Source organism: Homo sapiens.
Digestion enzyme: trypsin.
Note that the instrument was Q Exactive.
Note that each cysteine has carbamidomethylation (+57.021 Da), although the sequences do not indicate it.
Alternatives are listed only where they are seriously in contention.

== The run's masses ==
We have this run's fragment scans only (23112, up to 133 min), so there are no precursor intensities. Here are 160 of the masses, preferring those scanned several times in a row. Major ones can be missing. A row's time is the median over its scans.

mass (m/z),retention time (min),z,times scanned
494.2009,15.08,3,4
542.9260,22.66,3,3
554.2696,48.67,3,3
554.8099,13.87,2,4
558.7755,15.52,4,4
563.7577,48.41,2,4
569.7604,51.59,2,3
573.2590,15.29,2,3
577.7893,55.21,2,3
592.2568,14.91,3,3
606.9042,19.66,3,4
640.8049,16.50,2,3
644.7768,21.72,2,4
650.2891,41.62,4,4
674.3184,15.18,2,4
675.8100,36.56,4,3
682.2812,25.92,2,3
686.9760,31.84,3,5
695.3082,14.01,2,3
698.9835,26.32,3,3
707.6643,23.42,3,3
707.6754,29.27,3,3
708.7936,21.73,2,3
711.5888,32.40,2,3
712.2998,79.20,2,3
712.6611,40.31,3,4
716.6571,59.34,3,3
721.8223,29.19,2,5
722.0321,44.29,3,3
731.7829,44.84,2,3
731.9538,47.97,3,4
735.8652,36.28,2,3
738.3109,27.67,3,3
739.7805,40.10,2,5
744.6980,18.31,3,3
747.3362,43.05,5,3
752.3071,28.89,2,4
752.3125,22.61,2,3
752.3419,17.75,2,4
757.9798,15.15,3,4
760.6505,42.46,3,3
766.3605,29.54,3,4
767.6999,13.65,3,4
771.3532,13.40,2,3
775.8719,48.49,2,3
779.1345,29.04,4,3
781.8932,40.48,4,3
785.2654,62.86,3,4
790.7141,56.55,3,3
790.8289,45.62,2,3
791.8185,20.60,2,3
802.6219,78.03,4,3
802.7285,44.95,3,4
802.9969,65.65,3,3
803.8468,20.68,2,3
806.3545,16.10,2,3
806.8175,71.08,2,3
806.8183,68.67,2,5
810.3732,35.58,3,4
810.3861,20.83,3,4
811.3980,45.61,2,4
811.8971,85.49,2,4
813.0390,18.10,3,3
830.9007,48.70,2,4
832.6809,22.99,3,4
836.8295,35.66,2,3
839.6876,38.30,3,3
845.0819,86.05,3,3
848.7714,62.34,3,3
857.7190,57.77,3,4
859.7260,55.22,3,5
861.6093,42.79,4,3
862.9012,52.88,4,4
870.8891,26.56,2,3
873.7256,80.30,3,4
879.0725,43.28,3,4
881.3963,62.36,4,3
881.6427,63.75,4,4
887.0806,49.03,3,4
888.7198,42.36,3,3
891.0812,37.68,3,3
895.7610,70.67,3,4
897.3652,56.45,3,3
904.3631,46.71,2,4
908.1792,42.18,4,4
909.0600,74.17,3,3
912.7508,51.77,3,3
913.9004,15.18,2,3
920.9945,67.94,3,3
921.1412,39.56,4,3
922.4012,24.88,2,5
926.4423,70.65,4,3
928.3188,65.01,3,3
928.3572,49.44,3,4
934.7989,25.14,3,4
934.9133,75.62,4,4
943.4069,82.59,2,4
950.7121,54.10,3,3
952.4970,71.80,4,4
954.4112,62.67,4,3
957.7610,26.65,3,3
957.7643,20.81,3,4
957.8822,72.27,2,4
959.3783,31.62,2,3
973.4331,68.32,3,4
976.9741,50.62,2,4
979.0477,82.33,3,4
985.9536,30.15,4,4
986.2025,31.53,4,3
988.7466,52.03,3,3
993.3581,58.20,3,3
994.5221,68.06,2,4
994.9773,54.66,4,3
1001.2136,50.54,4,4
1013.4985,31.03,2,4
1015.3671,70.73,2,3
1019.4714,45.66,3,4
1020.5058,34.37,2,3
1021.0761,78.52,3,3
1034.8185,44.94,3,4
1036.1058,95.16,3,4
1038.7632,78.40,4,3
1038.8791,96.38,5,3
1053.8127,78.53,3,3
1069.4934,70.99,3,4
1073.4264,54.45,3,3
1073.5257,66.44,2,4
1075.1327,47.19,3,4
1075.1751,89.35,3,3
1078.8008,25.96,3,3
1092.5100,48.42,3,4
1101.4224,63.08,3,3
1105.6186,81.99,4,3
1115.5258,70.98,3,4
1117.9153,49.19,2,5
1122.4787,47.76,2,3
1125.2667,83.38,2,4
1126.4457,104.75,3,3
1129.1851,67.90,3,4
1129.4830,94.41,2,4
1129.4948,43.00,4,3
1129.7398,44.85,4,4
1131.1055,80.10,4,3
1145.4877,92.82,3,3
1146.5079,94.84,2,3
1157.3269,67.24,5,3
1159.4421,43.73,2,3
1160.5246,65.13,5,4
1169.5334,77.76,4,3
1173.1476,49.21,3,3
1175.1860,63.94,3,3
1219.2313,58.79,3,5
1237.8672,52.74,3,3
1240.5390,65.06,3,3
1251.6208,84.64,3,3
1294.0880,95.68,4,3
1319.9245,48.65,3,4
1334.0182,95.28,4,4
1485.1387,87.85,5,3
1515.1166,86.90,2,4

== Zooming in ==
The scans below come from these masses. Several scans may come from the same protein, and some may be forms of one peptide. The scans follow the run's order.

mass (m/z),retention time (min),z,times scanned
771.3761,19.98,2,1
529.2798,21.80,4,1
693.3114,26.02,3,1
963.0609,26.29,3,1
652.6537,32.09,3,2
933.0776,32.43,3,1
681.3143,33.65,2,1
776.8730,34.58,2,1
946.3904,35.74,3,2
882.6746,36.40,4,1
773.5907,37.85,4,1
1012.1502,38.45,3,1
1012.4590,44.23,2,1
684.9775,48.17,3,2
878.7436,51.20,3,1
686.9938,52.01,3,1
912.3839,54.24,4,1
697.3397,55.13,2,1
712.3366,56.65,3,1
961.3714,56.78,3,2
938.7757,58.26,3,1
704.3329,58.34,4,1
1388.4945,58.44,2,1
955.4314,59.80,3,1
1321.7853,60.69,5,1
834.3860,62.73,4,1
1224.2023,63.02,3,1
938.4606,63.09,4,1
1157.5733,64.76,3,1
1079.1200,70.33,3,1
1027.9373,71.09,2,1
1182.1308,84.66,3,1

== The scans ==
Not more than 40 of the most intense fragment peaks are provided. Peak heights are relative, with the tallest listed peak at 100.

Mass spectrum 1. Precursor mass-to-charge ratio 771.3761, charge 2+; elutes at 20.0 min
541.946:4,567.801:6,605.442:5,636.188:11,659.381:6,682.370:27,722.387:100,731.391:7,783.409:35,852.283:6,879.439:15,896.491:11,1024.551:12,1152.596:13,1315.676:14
Peak identities: no ion series assigned
Match: not identified

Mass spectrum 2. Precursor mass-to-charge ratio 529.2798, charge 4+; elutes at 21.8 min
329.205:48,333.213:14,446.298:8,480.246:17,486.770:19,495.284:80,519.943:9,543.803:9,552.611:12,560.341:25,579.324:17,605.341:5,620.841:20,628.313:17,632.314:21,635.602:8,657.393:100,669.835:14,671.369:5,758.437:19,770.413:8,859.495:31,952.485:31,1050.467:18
Peak identities: 333.213 (y3+) | 446.298 (y4+) | 560.341 (y5+) | 657.393 (y6+) | 758.437 (y7+) | 859.495 (y8+) | 628.313 (b11++) | 495.284 (b9-H3PO4++) | 543.803 (b10-H3PO4++) | 579.324 (b11-H3PO4++) | 669.835 (b12-H2O++)
Match: KTKPPRPDS[Phospho]PATTPNISVK
How sure: 0.75
Close rivals: KT[Phospho]KPPRPDSPATTPNISVK (0.15)
The peaks do not settle the modification site.
Protein: ETS-related transcription factor Elf-1 (ELF1, P32519)

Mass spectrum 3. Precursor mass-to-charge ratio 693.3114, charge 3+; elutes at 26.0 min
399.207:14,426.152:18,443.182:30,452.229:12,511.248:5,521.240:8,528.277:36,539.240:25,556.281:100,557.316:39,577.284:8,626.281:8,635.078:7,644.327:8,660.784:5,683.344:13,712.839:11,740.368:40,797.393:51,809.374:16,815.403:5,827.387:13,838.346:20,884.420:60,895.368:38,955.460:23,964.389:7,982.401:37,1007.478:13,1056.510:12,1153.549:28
Peak identities: 838.346 (y8+) | 895.368 (y9+) | 982.401 (y10+) | 626.281 (y13++) | 443.182 (b5+) | 556.281 (b6+) | 740.368 (b8+) | 827.387 (b9+) | 683.344 (y7-H3PO4+) | 797.393 (y9-H3PO4+) | 884.420 (y10-H3PO4+) | 964.389 (y10-H2O+) | 955.460 (y11-H3PO4+) | 1056.510 (y12-H3PO4+) | 1153.549 (y13-H3PO4+) | 577.284 (y13-H3PO4++) | 660.784 (y14-H2O++) | 712.839 (y16-H3PO4++) | 539.240 (b6-NH3+) | 809.374 (b9-H2O+) | 1007.478 (b11-H2O+) | 528.277 (a6+)
Match: PSSGNIPSSPTASGGGS[Phospho]PTSPR
How sure: 0.85
Protein: Bridging integrator 2 (BIN2, Q9UBW5)

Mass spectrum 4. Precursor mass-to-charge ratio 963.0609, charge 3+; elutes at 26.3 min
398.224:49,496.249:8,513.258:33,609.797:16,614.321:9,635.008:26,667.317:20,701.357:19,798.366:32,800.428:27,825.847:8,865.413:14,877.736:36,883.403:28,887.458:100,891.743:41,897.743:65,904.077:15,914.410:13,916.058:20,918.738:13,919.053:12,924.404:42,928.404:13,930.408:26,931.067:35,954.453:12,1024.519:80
Peak identities: 614.321 (y6+) | 701.357 (y7+) | 800.428 (y8+) | 887.458 (y9+) | 1024.519 (y10+) | 609.797 (y12++) | 667.317 (y13++) | 798.366 (y15++) | 496.249 (y5-NH3+) | 930.408 (precursor-H3PO4+++)
Match: RATS[Phospho]PSSSVS[Phospho]GDFDDGHHSVSTPGPSR
How sure: 0.15
Close rivals: RATS[Phospho]PSSS[Phospho]VSGDFDDGHHSVSTPGPSR (0.15); RATS[Phospho]PS[Phospho]SSVSGDFDDGHHSVSTPGPSR (0.10); RATS[Phospho]PSS[Phospho]SVSGDFDDGHHSVSTPGPSR (0.10)
The peaks do not settle the modification site.
Protein: Protein polybromo-1 (PBRM1, Q86U86), if the peptide is right

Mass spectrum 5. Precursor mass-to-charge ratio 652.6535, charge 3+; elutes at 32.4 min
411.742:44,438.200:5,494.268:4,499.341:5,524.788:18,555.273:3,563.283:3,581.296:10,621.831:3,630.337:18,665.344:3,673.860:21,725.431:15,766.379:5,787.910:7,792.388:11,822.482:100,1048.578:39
Peak identities: 499.341 (y4+) | 725.431 (y6+) | 822.482 (y7+) | 411.742 (y7++) | 1048.578 (y9+) | 524.788 (y9++) | 630.337 (y11++) | 673.860 (y12++) | 787.910 (y14++) | 621.831 (y11-NH3++) | 665.344 (y12-NH3++) | 438.200 (PNPE internal)
Match: TS[Phospho]LEVSPNPEPPEKPVR
How sure: 0.50
Close rivals: T[Phospho]SLEVSPNPEPPEKPVR (0.35)
The peaks do not settle the modification site.
Protein: Bridging integrator 2 (BIN2, Q9UBW5)

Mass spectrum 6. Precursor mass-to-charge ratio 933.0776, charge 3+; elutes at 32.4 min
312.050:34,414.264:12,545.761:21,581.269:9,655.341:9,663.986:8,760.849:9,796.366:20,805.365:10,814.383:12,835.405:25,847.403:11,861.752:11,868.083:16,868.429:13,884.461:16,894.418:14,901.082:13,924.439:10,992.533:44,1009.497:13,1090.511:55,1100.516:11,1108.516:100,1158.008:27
Peak identities: 581.269 (y5+) | 1090.511 (y9+) | 545.761 (y9++) | 655.341 (b6+) | 992.533 (y9-H3PO4+) | 1009.497 (b10-H3PO4+) | 805.365 (b16-H3PO4++)
Match: EKKPGDGEVS[Phospho]PSTEDAPFQHS[Phospho]PLGK
How sure: 0.40
Close rivals: EKKPGDGEVSPS[Phospho]TEDAPFQHS[Phospho]PLGK (0.10); EKKPGDGEVSPST[Phospho]EDAPFQHS[Phospho]PLGK (0.05)
The peaks do not settle the modification site.
Protein: Germinal-center associated nuclear protein (MCM3AP, O60318), if the peptide is right

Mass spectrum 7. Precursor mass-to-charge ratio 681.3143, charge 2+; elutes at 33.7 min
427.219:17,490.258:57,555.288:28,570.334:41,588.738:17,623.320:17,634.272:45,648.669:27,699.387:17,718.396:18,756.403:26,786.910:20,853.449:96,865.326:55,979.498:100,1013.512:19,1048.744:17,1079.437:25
Peak identities: 570.334 (y6+) | 699.387 (y7+) | 756.403 (y8+) | 853.449 (y9+) | 979.498 (y11-H3PO4+) | 490.258 (y11-H3PO4++)
Match: GGGLGS[Phospho]PGEGGALPR
How sure: 0.90
Protein: Cytoplasmic tRNA 2-thiolation protein 1 (CTU1, Q7Z7A3)

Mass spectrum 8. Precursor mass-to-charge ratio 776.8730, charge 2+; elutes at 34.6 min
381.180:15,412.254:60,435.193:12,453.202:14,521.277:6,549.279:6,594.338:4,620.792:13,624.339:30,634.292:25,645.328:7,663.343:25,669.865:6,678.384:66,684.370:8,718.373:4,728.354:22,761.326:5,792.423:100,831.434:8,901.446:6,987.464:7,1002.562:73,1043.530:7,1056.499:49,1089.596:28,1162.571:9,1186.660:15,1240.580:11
Peak identities: 412.254 (y4+) | 624.339 (y6+) | 792.423 (y8+) | 1002.562 (y10+) | 1089.596 (y11+) | 1186.660 (y12+) | 761.326 (b8+) | 453.202 (b6-H3PO4+) | 663.343 (b8-H3PO4+) | 831.434 (b10-H3PO4+) | 1043.530 (b12-H3PO4+) | 381.180 (PAPD internal)
Match: AAGS[Phospho]PSPLPAPDPAPK
How sure: 0.90
Protein: Tether containing UBX domain for GLUT4 (ASPSCR1, Q9BZE9)

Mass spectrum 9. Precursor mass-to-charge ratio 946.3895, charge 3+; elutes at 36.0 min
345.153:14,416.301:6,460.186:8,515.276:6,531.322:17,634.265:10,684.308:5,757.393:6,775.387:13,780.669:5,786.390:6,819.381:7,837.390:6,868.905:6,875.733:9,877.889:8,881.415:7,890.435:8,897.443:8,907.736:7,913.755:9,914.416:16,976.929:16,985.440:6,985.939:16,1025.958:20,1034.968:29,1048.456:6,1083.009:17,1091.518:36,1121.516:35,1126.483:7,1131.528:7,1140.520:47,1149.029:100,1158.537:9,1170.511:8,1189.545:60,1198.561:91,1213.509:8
Peak identities: 416.301 (y3+) | 531.322 (y4+) | 775.387 (y6+) | 890.435 (y7+) | 345.153 (b3+) | 460.186 (b4+) | 786.390 (b7+) | 757.393 (y6-H2O+) | 1140.520 (y19-H3PO4++)
Match: NMVDLVNTHHLHS[Phospho]SS[Phospho]DDEDDRLK
How sure: 0.15
Close rivals: NMVDLVNTHHLHS[Phospho]S[Phospho]SDDEDDRLK (0.15); NMVDLVNTHHLHSS[Phospho]S[Phospho]DDEDDRLK (0.15); NMVDLVNT[Phospho]HHLHS[Phospho]SSDDEDDRLK (0.15)
The peaks do not settle the modification site.
Protein: Serine/threonine-protein phosphatase 6 regulatory subunit 1 (PPP6R1, Q9UPN7), if the peptide is right

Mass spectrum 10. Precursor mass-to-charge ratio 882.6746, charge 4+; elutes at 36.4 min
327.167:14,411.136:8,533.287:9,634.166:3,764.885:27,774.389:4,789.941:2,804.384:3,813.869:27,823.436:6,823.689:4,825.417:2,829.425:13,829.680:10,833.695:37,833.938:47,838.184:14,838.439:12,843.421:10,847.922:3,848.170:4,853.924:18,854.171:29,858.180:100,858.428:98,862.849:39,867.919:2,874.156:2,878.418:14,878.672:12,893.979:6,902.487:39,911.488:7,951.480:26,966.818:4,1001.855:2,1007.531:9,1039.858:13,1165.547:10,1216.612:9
Peak identities: 533.287 (y4+) | 774.389 (y12++) | 838.439 (y13++) | 951.480 (y15++) | 1039.858 (y26+++) | 411.136 (b3+) | 813.869 (b14++) | 829.425 (y13-H2O++) | 902.487 (y15-H3PO4++) | 764.885 (b14-H3PO4++) | 1165.547 (b20-NH3++) | 858.180 (precursor-H3PO4++++) | 878.418 (precursor-NH3++++) | 858.428 (precursor-H3PO4++++ M+1) | 878.672 (precursor-NH3++++ M+1)
Match: SRS[Phospho]PITTNHRPSPDPEQRPLRS[Phospho]PLDNMIR
How sure: 0.40
Close rivals: S[Phospho]RSPITTNHRPSPDPEQRPLRS[Phospho]PLDNMIR (0.10); SRSPITTNHRPS[Phospho]PDPEQRPLRS[Phospho]PLDNMIR (0.05)
The peaks do not settle the modification site.
Protein: Transcription factor ETV6 (ETV6, P41212), if the peptide is right

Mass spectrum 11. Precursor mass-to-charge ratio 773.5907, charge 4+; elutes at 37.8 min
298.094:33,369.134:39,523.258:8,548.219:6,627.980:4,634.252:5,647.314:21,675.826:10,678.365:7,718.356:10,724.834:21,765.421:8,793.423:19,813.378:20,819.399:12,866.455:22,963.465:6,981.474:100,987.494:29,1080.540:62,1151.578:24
Peak identities: 647.314 (y5+) | 718.356 (y6+) | 819.399 (y7+) | 987.494 (y9+) | 793.423 (b9+)
Match: AAKPGPAEAPS[Phospho]PTASPSGDAS[Phospho]PPATAPYDPR
How sure: 0.20
Close rivals: AAKPGPAEAPSPTAS[Phospho]PSGDAS[Phospho]PPATAPYDPR (0.15); AAKPGPAEAPS[Phospho]PTAS[Phospho]PSGDASPPATAPYDPR (0.10)
The peaks do not settle the modification site.
Protein: Zinc finger CCCH domain-containing protein 4 (ZC3H4, Q9UPT8), if the peptide is right

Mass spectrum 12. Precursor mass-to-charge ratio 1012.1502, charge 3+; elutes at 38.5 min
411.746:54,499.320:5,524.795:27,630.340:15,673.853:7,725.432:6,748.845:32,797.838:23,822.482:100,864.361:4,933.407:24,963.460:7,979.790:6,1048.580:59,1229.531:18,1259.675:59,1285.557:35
Peak identities: 725.432 (y6+) | 822.482 (y7+) | 411.746 (y7++) | 1048.580 (y9+) | 524.795 (y9++) | 1259.675 (y11+) | 630.340 (y11++)
Match: ASLGTGTAS[Phospho]PRTSLEVS[Phospho]PNPEPPEKPVR
How sure: 0.15
Close rivals: AS[Phospho]LGTGTASPRTSLEVS[Phospho]PNPEPPEKPVR (0.05); AS[Phospho]LGTGTAS[Phospho]PRTSLEVSPNPEPPEKPVR (0.05)
The peaks do not settle the modification site.
Protein: Bridging integrator 2 (BIN2, Q9UBW5), if the peptide is right

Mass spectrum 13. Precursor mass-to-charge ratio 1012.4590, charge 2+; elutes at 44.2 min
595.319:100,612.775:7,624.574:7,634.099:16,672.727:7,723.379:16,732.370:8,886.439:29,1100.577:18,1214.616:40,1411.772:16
Peak identities: 595.319 (y5+) | 723.379 (y6+) | 886.439 (y7+) | 1100.577 (y9+) | 1214.616 (y10+)
Match: ASQS[Phospho]AGDINTIYQPPEPR
How sure: 0.55
Close rivals: AS[Phospho]QSAGDINTIYQPPEPR (0.35)
The peaks do not settle the modification site.
Protein: Mitogen-activated protein kinase kinase kinase 3 (MAP3K3, Q99759)

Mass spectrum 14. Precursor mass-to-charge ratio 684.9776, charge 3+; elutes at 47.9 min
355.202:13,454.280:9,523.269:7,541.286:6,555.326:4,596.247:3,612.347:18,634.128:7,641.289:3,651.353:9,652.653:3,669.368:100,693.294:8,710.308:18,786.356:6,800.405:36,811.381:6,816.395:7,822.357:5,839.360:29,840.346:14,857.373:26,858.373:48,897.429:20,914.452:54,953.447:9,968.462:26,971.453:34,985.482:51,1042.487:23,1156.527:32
Peak identities: 355.202 (y3+) | 454.280 (y4+) | 555.326 (y5+) | 612.347 (y6+) | 669.368 (y7+) | 800.405 (y8+) | 914.452 (y9+) | 985.482 (y10+) | 651.353 (y7-H2O+) | 897.429 (y9-NH3+) | 968.462 (y10-NH3+) | 541.286 (y11-NH3++) | 710.308 (b8-H3PO4+) | 857.373 (b9-H3PO4+)
Match: S[Phospho]PTGPSNSFLANMGGTVAHK
How sure: 0.50
Close rivals: SPTGPSNS[Phospho]FLANMGGTVAHK (0.20); SPTGPS[Phospho]NSFLANMGGTVAHK (0.15); SPT[Phospho]GPSNSFLANMGGTVAHK (0.10)
The peaks do not settle the modification site.
Protein: Splicing factor 45 (RBM17, Q96I25)

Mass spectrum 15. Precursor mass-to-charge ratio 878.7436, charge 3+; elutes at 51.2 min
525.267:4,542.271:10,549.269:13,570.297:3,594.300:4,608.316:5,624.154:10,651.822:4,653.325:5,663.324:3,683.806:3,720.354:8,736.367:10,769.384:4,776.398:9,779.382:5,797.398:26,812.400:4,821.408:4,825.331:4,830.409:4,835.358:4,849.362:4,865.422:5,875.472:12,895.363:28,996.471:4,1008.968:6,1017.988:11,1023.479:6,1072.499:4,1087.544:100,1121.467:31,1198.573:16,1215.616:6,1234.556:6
Peak identities: 549.269 (y4+) | 776.398 (y6+) | 875.472 (y7+) | 1087.544 (y9+) | 1215.616 (y10+) | 608.316 (y10++) | 895.363 (b8+) | 1121.467 (b10+) | 1234.556 (b11+) | 1198.573 (y10-NH3+) | 663.324 (y11-H2O++) | 542.271 (b5-H3PO4+) | 797.398 (b8-H3PO4+) | 1023.479 (b10-H3PO4+) | 525.267 (PELGQ internal) | 653.325 (PELGQQ internal)
Match: RQSST[Phospho]PSAPELGQQPDVNISEWK
How sure: 0.45
Close rivals: RQSS[Phospho]TPSAPELGQQPDVNISEWK (0.15); RQS[Phospho]STPSAPELGQQPDVNISEWK (0.15); RQSSTPS[Phospho]APELGQQPDVNISEWK (0.10)
The peaks do not settle the modification site.
Protein: Phosphorylase b kinase regulatory subunit beta (PHKB, Q93100)

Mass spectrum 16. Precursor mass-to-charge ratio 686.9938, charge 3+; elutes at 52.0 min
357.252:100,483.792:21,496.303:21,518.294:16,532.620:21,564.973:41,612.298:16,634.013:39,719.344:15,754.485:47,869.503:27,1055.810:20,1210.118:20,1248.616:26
Peak identities: 357.252 (y3+) | 754.485 (y7+) | 869.503 (y8+) | 483.792 (y9++) | 518.294 (y10-H3PO4++)
Match: GIPHSAS[Phospho]PVS[Phospho]PDGVQIPLK
How sure: 0.70
Close rivals: GIPHS[Phospho]ASPVS[Phospho]PDGVQIPLK (0.15)
The peaks do not settle the modification site.
Protein: Inactive rhomboid protein 2 (RHBDF2, Q6PJF5)

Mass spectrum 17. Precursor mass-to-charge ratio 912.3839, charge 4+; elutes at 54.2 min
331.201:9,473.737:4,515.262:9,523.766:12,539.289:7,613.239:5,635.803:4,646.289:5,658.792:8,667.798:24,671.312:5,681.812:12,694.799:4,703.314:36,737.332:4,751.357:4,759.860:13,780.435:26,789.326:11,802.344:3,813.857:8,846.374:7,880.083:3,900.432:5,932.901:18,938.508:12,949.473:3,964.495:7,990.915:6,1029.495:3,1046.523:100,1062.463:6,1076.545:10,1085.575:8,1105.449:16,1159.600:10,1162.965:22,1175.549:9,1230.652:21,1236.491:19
Peak identities: 331.201 (y3+) | 780.435 (y7+) | 938.508 (y9+) | 1085.575 (y10+) | 932.901 (y17++) | 1105.449 (y20++) | 1162.965 (y21++) | 1236.491 (y22++) | 613.239 (b5+) | 1062.463 (b10+) | 1175.549 (b11+) | 515.262 (b5-H3PO4+) | 789.326 (b7-H2O+) | 964.495 (b10-H3PO4+) | 539.289 (b11-H3PO4++)
Match: KS[Phospho]PYGPPPTGLFDDDDGDDDDDFFSAPHSKPSK
How sure: 0.90
Protein: WASH complex subunit 2A (WASHC2A, Q641Q2) (or a close relative)

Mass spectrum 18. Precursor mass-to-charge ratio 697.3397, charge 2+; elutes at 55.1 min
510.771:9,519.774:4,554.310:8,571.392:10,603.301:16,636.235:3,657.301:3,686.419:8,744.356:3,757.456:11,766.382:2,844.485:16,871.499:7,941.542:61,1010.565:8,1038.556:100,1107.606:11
Peak identities: 571.392 (y5+) | 686.419 (y6+) | 757.456 (y7+) | 844.485 (y8+) | 941.542 (y9+) | 603.301 (y11++) | 1010.565 (y10-H3PO4+) | 1107.606 (y11-H3PO4+) | 554.310 (y11-H3PO4++)
Match: STPS[Phospho]PSADLLGLR
How sure: 0.98
Protein: AP-2 complex subunit alpha-1 (AP2A1, O95782)

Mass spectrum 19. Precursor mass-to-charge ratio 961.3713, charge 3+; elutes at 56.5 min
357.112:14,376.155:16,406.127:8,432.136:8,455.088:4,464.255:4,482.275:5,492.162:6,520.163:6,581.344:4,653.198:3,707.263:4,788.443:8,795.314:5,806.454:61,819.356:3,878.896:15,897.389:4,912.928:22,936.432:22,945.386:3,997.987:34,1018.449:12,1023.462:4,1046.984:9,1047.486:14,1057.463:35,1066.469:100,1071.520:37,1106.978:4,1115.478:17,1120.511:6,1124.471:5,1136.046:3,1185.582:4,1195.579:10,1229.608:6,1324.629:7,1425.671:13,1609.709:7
Peak identities: 482.275 (y4+) | 581.344 (y5+) | 806.454 (y7+) | 1195.579 (y10+) | 1324.629 (y11+) | 1425.671 (y12+) | 653.198 (b6+) | 464.255 (y4-H2O+) | 788.443 (y7-H2O+) | 1609.709 (y14-H3PO4+) | 878.896 (y15-H3PO4++) | 1066.469 (y18-H3PO4++) | 520.163 (b5-H2O+)
Match: DGDSYDPYDFS[Phospho]DTEEEMPQVHTPK
How sure: 0.85
Close rivals: DGDSYDPYDFSDT[Phospho]EEEMPQVHTPK (0.05)
The peaks do not settle the modification site.
Protein: DNA replication licensing factor MCM3 (MCM3, P25205)

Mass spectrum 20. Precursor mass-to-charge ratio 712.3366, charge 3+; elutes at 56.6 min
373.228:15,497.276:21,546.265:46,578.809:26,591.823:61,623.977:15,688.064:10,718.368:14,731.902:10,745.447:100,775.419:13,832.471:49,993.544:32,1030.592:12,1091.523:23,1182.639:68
Peak identities: 745.447 (y7+) | 373.228 (y7++) | 832.471 (y8+) | 1030.592 (y10+)
Match: TATVSS[Phospho]PLTS[Phospho]PTSPSTLSLK
How sure: 0.20
Close rivals: TATVSSPLT[Phospho]S[Phospho]PTSPSTLSLK (0.05); TATVSS[Phospho]PLT[Phospho]SPTSPSTLSLK (0.05); TATVS[Phospho]SPLTS[Phospho]PTSPSTLSLK (0.05)
The peaks do not settle the modification site.
Protein: Bridging integrator 2 (BIN2, Q9UBW5), if the peptide is right

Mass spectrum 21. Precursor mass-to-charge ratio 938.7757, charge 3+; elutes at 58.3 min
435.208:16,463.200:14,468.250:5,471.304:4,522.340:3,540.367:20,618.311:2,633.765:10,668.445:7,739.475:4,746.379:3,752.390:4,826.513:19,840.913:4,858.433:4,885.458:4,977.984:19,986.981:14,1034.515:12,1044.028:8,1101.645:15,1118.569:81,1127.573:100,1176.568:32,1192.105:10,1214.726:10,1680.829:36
Peak identities: 668.445 (y6+) | 739.475 (y7+) | 826.513 (y8+) | 1101.645 (y10+) | 1214.726 (y11+) | 1176.568 (y22++) | 463.200 (b4+) | 858.433 (y16-H3PO4++) | 986.981 (y19-H3PO4++) | 1127.573 (y22-H3PO4++) | 435.208 (a4+)
Match: SPMFPALGEAS[Phospho]SDDDLFQSAKPKPAK
How sure: 0.45
Close rivals: SPMFPALGEASS[Phospho]DDDLFQSAKPKPAK (0.45)
The peaks do not settle the modification site.
Protein: WASH complex subunit 2A (WASHC2A, Q641Q2) (or a close relative)

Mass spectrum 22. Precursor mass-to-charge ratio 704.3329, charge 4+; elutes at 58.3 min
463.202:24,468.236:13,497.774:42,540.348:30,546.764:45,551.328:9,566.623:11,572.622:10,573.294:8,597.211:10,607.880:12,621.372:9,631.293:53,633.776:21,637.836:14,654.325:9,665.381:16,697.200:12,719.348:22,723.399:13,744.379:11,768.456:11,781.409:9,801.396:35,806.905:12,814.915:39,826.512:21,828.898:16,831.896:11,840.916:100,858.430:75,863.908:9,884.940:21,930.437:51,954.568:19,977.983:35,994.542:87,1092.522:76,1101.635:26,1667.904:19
Peak identities: 540.348 (y5+) | 826.512 (y8+) | 954.568 (y9+) | 1101.635 (y10+) | 551.328 (y10++) | 665.381 (y12++) | 863.908 (y15++) | 1092.522 (y20++) | 463.202 (b4+) | 631.293 (b6+) | 744.379 (b7+) | 801.396 (b8+) | 930.437 (b9+) | 814.915 (y15-H3PO4++) | 858.430 (y16-H3PO4++)
Match: SPMFPALGEASS[Phospho]DDDLFQSAKPKPAK
How sure: 0.85
Protein: WASH complex subunit 2A (WASHC2A, Q641Q2) (or a close relative)

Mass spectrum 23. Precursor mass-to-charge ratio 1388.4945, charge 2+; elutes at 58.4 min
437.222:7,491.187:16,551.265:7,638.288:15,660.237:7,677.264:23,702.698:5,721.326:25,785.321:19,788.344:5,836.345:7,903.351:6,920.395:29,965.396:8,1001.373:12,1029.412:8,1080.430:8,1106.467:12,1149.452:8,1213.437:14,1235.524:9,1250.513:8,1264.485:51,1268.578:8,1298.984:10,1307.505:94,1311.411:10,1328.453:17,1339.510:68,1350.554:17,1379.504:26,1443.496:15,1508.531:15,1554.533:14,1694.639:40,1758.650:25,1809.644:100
Peak identities: 437.222 (y3+) | 551.265 (y4+) | 638.288 (y5+) | 785.321 (y6+) | 1029.412 (y8+) | 1311.411 (y10+) | 491.187 (b4+) | 677.264 (b5+) | 920.395 (b7+) | 1106.467 (b8+) | 1235.524 (b9+) | 1350.554 (b10+) | 721.326 (y6-CH4SO+) | 965.396 (y8-CH4SO+) | 1080.430 (y9-CH4SO+) | 1213.437 (y10-H3PO4+) | 1328.453 (y11-H3PO4+) | 1443.496 (y12-H3PO4+) | 1758.650 (y14-H3PO4+) | 1001.373 (y16-H3PO4++) | 660.237 (b5-NH3+) | 788.344 (b6-NH3+) | 903.351 (b7-NH3+) | 1339.510 (precursor-H3PO4++) | 1379.504 (precursor-H2O++)
Match: DFNNWKDWEDDS[Phospho]DEDM[Oxidation]SNFDR
How sure: 0.99
Protein: Prostaglandin E synthase 3 (PTGES3, Q15185)

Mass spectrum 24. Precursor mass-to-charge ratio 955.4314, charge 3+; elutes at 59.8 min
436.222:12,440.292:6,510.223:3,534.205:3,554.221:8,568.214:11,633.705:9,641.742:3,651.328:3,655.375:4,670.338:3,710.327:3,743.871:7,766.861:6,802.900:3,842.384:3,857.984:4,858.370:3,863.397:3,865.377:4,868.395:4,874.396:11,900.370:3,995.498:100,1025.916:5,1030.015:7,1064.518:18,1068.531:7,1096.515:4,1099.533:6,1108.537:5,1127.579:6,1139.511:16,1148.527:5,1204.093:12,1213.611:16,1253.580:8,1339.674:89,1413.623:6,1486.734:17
Peak identities: 440.292 (y4+) | 655.375 (y6+) | 1127.579 (y10+) | 1339.674 (y12+) | 670.338 (y12++) | 1486.734 (y13+) | 743.871 (y13++) | 995.498 (y18++) | 1030.015 (y19-H3PO4++)
Match: GS[Phospho]VPLSSS[Phospho]PPATHFPDETEITNPVPK
How sure: 0.50
Close rivals: GSVPLS[Phospho]SS[Phospho]PPATHFPDETEITNPVPK (0.20); GSVPLSS[Phospho]S[Phospho]PPATHFPDETEITNPVPK (0.10)
The peaks do not settle the modification site.
Protein: DNA topoisomerase 2-alpha (TOP2A, P11388), if the peptide is right

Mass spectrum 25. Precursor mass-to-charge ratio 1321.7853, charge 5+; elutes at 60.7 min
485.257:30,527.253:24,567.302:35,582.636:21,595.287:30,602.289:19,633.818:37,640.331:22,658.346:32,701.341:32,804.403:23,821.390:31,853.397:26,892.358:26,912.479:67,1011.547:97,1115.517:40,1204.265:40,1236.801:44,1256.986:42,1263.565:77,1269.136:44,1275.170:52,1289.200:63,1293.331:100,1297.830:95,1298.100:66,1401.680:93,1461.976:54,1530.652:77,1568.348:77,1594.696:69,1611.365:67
Peak identities: no ion series assigned
Match: none found

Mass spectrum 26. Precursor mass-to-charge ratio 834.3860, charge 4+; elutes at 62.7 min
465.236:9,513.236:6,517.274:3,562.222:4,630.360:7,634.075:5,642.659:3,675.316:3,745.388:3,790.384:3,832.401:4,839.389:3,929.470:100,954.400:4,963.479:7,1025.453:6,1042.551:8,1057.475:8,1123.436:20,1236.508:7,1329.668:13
Peak identities: 517.274 (y5+) | 630.360 (y6+) | 745.388 (y7+) | 929.470 (y9+) | 465.236 (y9++) | 1042.551 (y10+) | 1329.668 (y13+) | 1123.436 (b11+) | 562.222 (b11++) | 1236.508 (b12+) | 839.389 (b9-H3PO4+) | 1025.453 (b11-H3PO4+) | 513.236 (b11-H3PO4++)
Match: S[Phospho]PGKAEAESDALPDDTVIESEALPSDIAAEAR
How sure: 0.70
Close rivals: SPGKAEAES[Phospho]DALPDDTVIESEALPSDIAAEAR (0.20)
The peaks do not settle the modification site.
Protein: ATP-dependent RNA helicase DDX24 (DDX24, Q9GZR7)

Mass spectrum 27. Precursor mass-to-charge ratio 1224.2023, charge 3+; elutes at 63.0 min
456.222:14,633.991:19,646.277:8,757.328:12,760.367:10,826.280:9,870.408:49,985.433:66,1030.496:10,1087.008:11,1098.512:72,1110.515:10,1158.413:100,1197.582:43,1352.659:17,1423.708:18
Peak identities: 456.222 (y4+) | 757.328 (y7+) | 870.408 (y8+) | 985.433 (y9+) | 1098.512 (y10+) | 1197.582 (y11+) | 646.277 (b6+)
Match: GKDETDS[Phospho]PTVHLGLDSDSES[Phospho]ELVIDLGEDHSGR picked at isotope +1
How sure: 0.15
Close rivals: GKDETDS[Phospho]PTVHLGLDSDS[Phospho]ESELVIDLGEDHSGR picked at isotope +1 (0.10); GKDETDS[Phospho]PTVHLGLDS[Phospho]DSESELVIDLGEDHSGR picked at isotope +1 (0.10); GKDETDS[Phospho]PT[Phospho]VHLGLDSDSESELVIDLGEDHSGR picked at isotope +1 (0.05)
The peaks do not settle the modification site.
Protein: MYND-type zinc finger-containing chromatin reader ZMYND8 (ZMYND8, Q9ULU4), if the peptide is right

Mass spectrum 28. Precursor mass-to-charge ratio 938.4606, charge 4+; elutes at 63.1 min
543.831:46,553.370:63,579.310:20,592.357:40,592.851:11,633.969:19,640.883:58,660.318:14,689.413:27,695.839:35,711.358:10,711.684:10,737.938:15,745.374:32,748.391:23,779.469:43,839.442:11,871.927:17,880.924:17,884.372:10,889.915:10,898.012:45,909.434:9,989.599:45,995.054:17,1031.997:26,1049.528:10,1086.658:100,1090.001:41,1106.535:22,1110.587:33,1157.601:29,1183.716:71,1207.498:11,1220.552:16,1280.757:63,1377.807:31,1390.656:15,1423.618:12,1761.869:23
Peak identities: 553.370 (y5+) | 779.469 (y7+) | 989.599 (y9+) | 1086.658 (y10+) | 543.831 (y10++) | 1183.716 (y11+) | 592.357 (y11++) | 1280.757 (y12+) | 640.883 (y12++) | 1377.807 (y13+) | 689.413 (y13++) | 737.938 (y14++) | 898.012 (y18-H3PO4++)
Match: KPSKYPLCSADAAVSTT[Phospho]PPGS[Phospho]PPPPPPLPEPPVLK picked at isotope +1
How sure: 0.35
Close rivals: KPSKYPLCSADAAVS[Phospho]TTPPGS[Phospho]PPPPPPLPEPPVLK picked at isotope +1 (0.15); KPSKY[Phospho]PLCSADAAVSTTPPGS[Phospho]PPPPPPLPEPPVLK picked at isotope +1 (0.10); KPSKYPLCSADAAVST[Phospho]TPPGS[Phospho]PPPPPPLPEPPVLK picked at isotope +1 (0.05)
The peaks do not settle the modification site.
Protein: Death-inducer obliterator 1 (DIDO1, Q9BTC0), if the peptide is right

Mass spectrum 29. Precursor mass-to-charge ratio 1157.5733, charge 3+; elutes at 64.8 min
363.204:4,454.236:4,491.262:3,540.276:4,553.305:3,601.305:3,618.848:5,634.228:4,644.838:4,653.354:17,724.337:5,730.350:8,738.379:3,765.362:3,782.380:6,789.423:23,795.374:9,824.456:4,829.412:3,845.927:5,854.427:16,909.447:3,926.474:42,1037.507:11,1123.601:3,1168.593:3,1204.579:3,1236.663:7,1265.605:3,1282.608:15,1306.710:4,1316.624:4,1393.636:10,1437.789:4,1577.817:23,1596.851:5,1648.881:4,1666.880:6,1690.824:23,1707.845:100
Peak identities: 454.236 (y4+) | 601.305 (y5+) | 730.350 (y6+) | 829.412 (y7+) | 926.474 (y8+) | 1168.593 (y10+) | 1282.608 (y11+) | 1707.845 (y15+) | 854.427 (y15++) | 909.447 (y8-NH3+) | 1037.507 (y9-NH3+) | 1265.605 (y11-NH3+) | 1393.636 (y12-NH3+) | 1690.824 (y15-NH3+) | 845.927 (y15-NH3++) | 363.204 (b4-H3PO4+) | 491.262 (b5-H3PO4+) | 1123.601 (b11-H3PO4+) | 1236.663 (b12-H3PO4+) | 1316.624 (b12-H2O+) | 618.848 (b12-H3PO4++) | 540.276 (PSLQN internal) | 724.337 (PVEFNH internal)
Match: S[Phospho]PPVQPHTPVTISLGTAPSLQNNQPVEFNHAI
How sure: 0.60
Close rivals: SPPVQPHT[Phospho]PVTISLGTAPSLQNNQPVEFNHAI (0.25)
The peaks do not settle the modification site.
Protein: Paired amphipathic helix protein Sin3a (SIN3A, Q96ST3)

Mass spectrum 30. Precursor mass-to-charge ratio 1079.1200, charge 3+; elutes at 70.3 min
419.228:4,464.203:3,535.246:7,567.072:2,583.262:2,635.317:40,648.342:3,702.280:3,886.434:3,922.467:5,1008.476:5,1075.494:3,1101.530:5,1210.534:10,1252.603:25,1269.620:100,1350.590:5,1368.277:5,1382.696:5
Peak identities: 464.203 (y4+) | 535.246 (y5+) | 648.342 (y6+) | 886.434 (y8+) | 1101.530 (y10+) | 1269.620 (y12+) | 635.317 (y12++) | 1382.696 (y13+) | 1350.590 (y23++) | 1252.603 (y12-NH3+)
Match: AS[Phospho]ALLFS[Phospho]SDEEDQWNIPASQTHLASDSR
How sure: 0.35
Close rivals: AS[Phospho]ALLFSS[Phospho]DEEDQWNIPASQTHLASDSR (0.30); ASALLFS[Phospho]S[Phospho]DEEDQWNIPASQTHLASDSR (0.25)
The peaks do not settle the modification site.
Protein: WASH complex subunit 2A (WASHC2A, Q641Q2) (or a close relative)

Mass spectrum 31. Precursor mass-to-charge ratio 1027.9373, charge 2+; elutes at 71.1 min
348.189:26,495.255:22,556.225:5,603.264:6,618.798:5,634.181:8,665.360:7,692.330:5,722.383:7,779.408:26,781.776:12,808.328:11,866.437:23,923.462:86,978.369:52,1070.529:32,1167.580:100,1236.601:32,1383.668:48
Peak identities: 348.189 (y4+) | 495.255 (y5+) | 665.360 (y7+) | 722.383 (y8+) | 779.408 (y9+) | 866.437 (y10+) | 923.462 (y11+) | 1070.529 (y12+) | 1167.580 (y13+) | 1236.601 (y14-H3PO4+) | 618.798 (y14-H3PO4++) | 1383.668 (y15-H3PO4+) | 692.330 (y15-H3PO4++) | 556.225 (b5-H2O+)
Match: LTDEDFS[Phospho]PFGSGGGLFSGGK
How sure: 0.99
Protein: WASH complex subunit 2A (WASHC2A, Q641Q2) (or a close relative)

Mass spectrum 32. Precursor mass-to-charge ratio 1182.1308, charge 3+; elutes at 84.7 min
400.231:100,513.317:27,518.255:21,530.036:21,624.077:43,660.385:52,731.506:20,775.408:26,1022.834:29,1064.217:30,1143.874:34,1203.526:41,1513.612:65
Peak identities: 400.231 (y3+) | 513.317 (y4+) | 660.385 (y5+) | 775.408 (y6+) | 1203.526 (y10-H3PO4+) | 1513.612 (y12-H2O+)
Match: T[Phospho]FAPLPEFEQEEDDGEVTEDS[Phospho]DEDFIQPR
How sure: 0.35
Close rivals: TFAPLPEFEQEEDDGEVT[Phospho]EDS[Phospho]DEDFIQPR (0.25)
The peaks do not settle the modification site.
Protein: E3 ubiquitin-protein ligase TRIM33 (TRIM33, Q9UPN9), if the peptide is right

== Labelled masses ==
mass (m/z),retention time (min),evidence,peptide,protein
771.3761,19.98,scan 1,unknown,-
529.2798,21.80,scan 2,KTKPPRPDS[Phospho]PATTPNISVK (site uncertain),ELF1
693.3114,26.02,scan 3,PSSGNIPSSPTASGGGS[Phospho]PTSPR,BIN2
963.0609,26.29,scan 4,RATS[Phospho]PSSSVS[Phospho]GDFDDGHHSVSTPGPSR (only a guess),"PBRM1, if the peptide is right"
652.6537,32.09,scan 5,TS[Phospho]LEVSPNPEPPEKPVR (site uncertain),BIN2
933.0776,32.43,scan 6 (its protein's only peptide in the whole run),EKKPGDGEVS[Phospho]PSTEDAPFQHS[Phospho]PLGK (only a guess),"MCM3AP, if the peptide is right (rests on one peptide)"
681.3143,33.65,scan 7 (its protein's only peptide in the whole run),GGGLGS[Phospho]PGEGGALPR,CTU1 (rests on one peptide)
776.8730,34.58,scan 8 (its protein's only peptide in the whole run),AAGS[Phospho]PSPLPAPDPAPK,ASPSCR1 (rests on one peptide)
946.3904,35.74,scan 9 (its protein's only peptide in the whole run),NMVDLVNTHHLHS[Phospho]SS[Phospho]DDEDDRLK (only a guess),"PPP6R1, if the peptide is right (rests on one peptide)"
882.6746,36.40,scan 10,SRS[Phospho]PITTNHRPSPDPEQRPLRS[Phospho]PLDNMIR (only a guess),"ETV6, if the peptide is right"
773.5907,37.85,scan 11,AAKPGPAEAPS[Phospho]PTASPSGDAS[Phospho]PPATAPYDPR (only a guess),"ZC3H4, if the peptide is right"
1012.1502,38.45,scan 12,ASLGTGTAS[Phospho]PRTSLEVS[Phospho]PNPEPPEKPVR (only a guess),"BIN2, if the peptide is right"
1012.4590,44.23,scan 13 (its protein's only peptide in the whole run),ASQS[Phospho]AGDINTIYQPPEPR (site uncertain),MAP3K3 (rests on one peptide)
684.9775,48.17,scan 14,S[Phospho]PTGPSNSFLANMGGTVAHK (site uncertain),RBM17
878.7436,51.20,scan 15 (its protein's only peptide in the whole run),RQSST[Phospho]PSAPELGQQPDVNISEWK (site uncertain),PHKB (rests on one peptide)
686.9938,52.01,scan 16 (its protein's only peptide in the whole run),GIPHSAS[Phospho]PVS[Phospho]PDGVQIPLK (site uncertain),RHBDF2 (rests on one peptide)
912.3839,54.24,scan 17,KS[Phospho]PYGPPPTGLFDDDDGDDDDDFFSAPHSKPSK,WASHC2A (or a close relative)
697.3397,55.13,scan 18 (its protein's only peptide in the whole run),STPS[Phospho]PSADLLGLR,AP2A1 (rests on one peptide)
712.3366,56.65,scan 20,TATVSS[Phospho]PLTS[Phospho]PTSPSTLSLK (only a guess),"BIN2, if the peptide is right"
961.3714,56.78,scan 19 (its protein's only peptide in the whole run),DGDSYDPYDFS[Phospho]DTEEEMPQVHTPK (site uncertain),MCM3 (rests on one peptide)
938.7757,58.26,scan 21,SPMFPALGEAS[Phospho]SDDDLFQSAKPKPAK (site uncertain),WASHC2A (or a close relative)
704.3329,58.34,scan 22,SPMFPALGEASS[Phospho]DDDLFQSAKPKPAK,WASHC2A (or a close relative)
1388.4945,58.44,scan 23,DFNNWKDWEDDS[Phospho]DEDM[Oxidation]SNFDR,PTGES3
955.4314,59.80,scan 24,GS[Phospho]VPLSSS[Phospho]PPATHFPDETEITNPVPK (only a guess),"TOP2A, if the peptide is right"
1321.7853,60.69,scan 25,unknown,-
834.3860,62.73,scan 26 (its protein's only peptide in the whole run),S[Phospho]PGKAEAESDALPDDTVIESEALPSDIAAEAR (site uncertain),DDX24 (rests on one peptide)
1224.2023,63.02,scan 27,GKDETDS[Phospho]PTVHLGLDSDSES[Phospho]ELVIDLGEDHSGR picked at isotope +1 (only a guess),"ZMYND8, if the peptide is right"
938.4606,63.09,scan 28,KPSKYPLCSADAAVSTT[Phospho]PPGS[Phospho]PPPPPPLPEPPVLK picked at isotope +1 (only a guess),"DIDO1, if the peptide is right"
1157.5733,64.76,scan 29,S[Phospho]PPVQPHTPVTISLGTAPSLQNNQPVEFNHAI (site uncertain),SIN3A
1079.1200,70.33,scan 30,AS[Phospho]ALLFS[Phospho]SDEEDQWNIPASQTHLASDSR (site uncertain),WASHC2A (or a close relative)
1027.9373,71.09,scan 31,LTDEDFS[Phospho]PFGSGGGLFSGGK,WASHC2A (or a close relative)
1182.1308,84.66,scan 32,T[Phospho]FAPLPEFEQEEDDGEVTEDS[Phospho]DEDFIQPR (only a guess),"TRIM33, if the peptide is right"

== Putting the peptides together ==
- Scans 3 and 5: 2 peptides of Bridging integrator 2 (BIN2, Q9UBW5). These scans cover residues 428-449 and 461-477 of its 565 residues. Scans 12 and 20 may belong here too.
- Scans 17, 21, 22, 30 and 31: 4 peptides of WASH complex subunit 2A (WASHC2A, Q641Q2). These scans cover residues 346-365, 440-472, 613-640 and 1169-1194 of its 1341 residues. Each could also come from a close relative.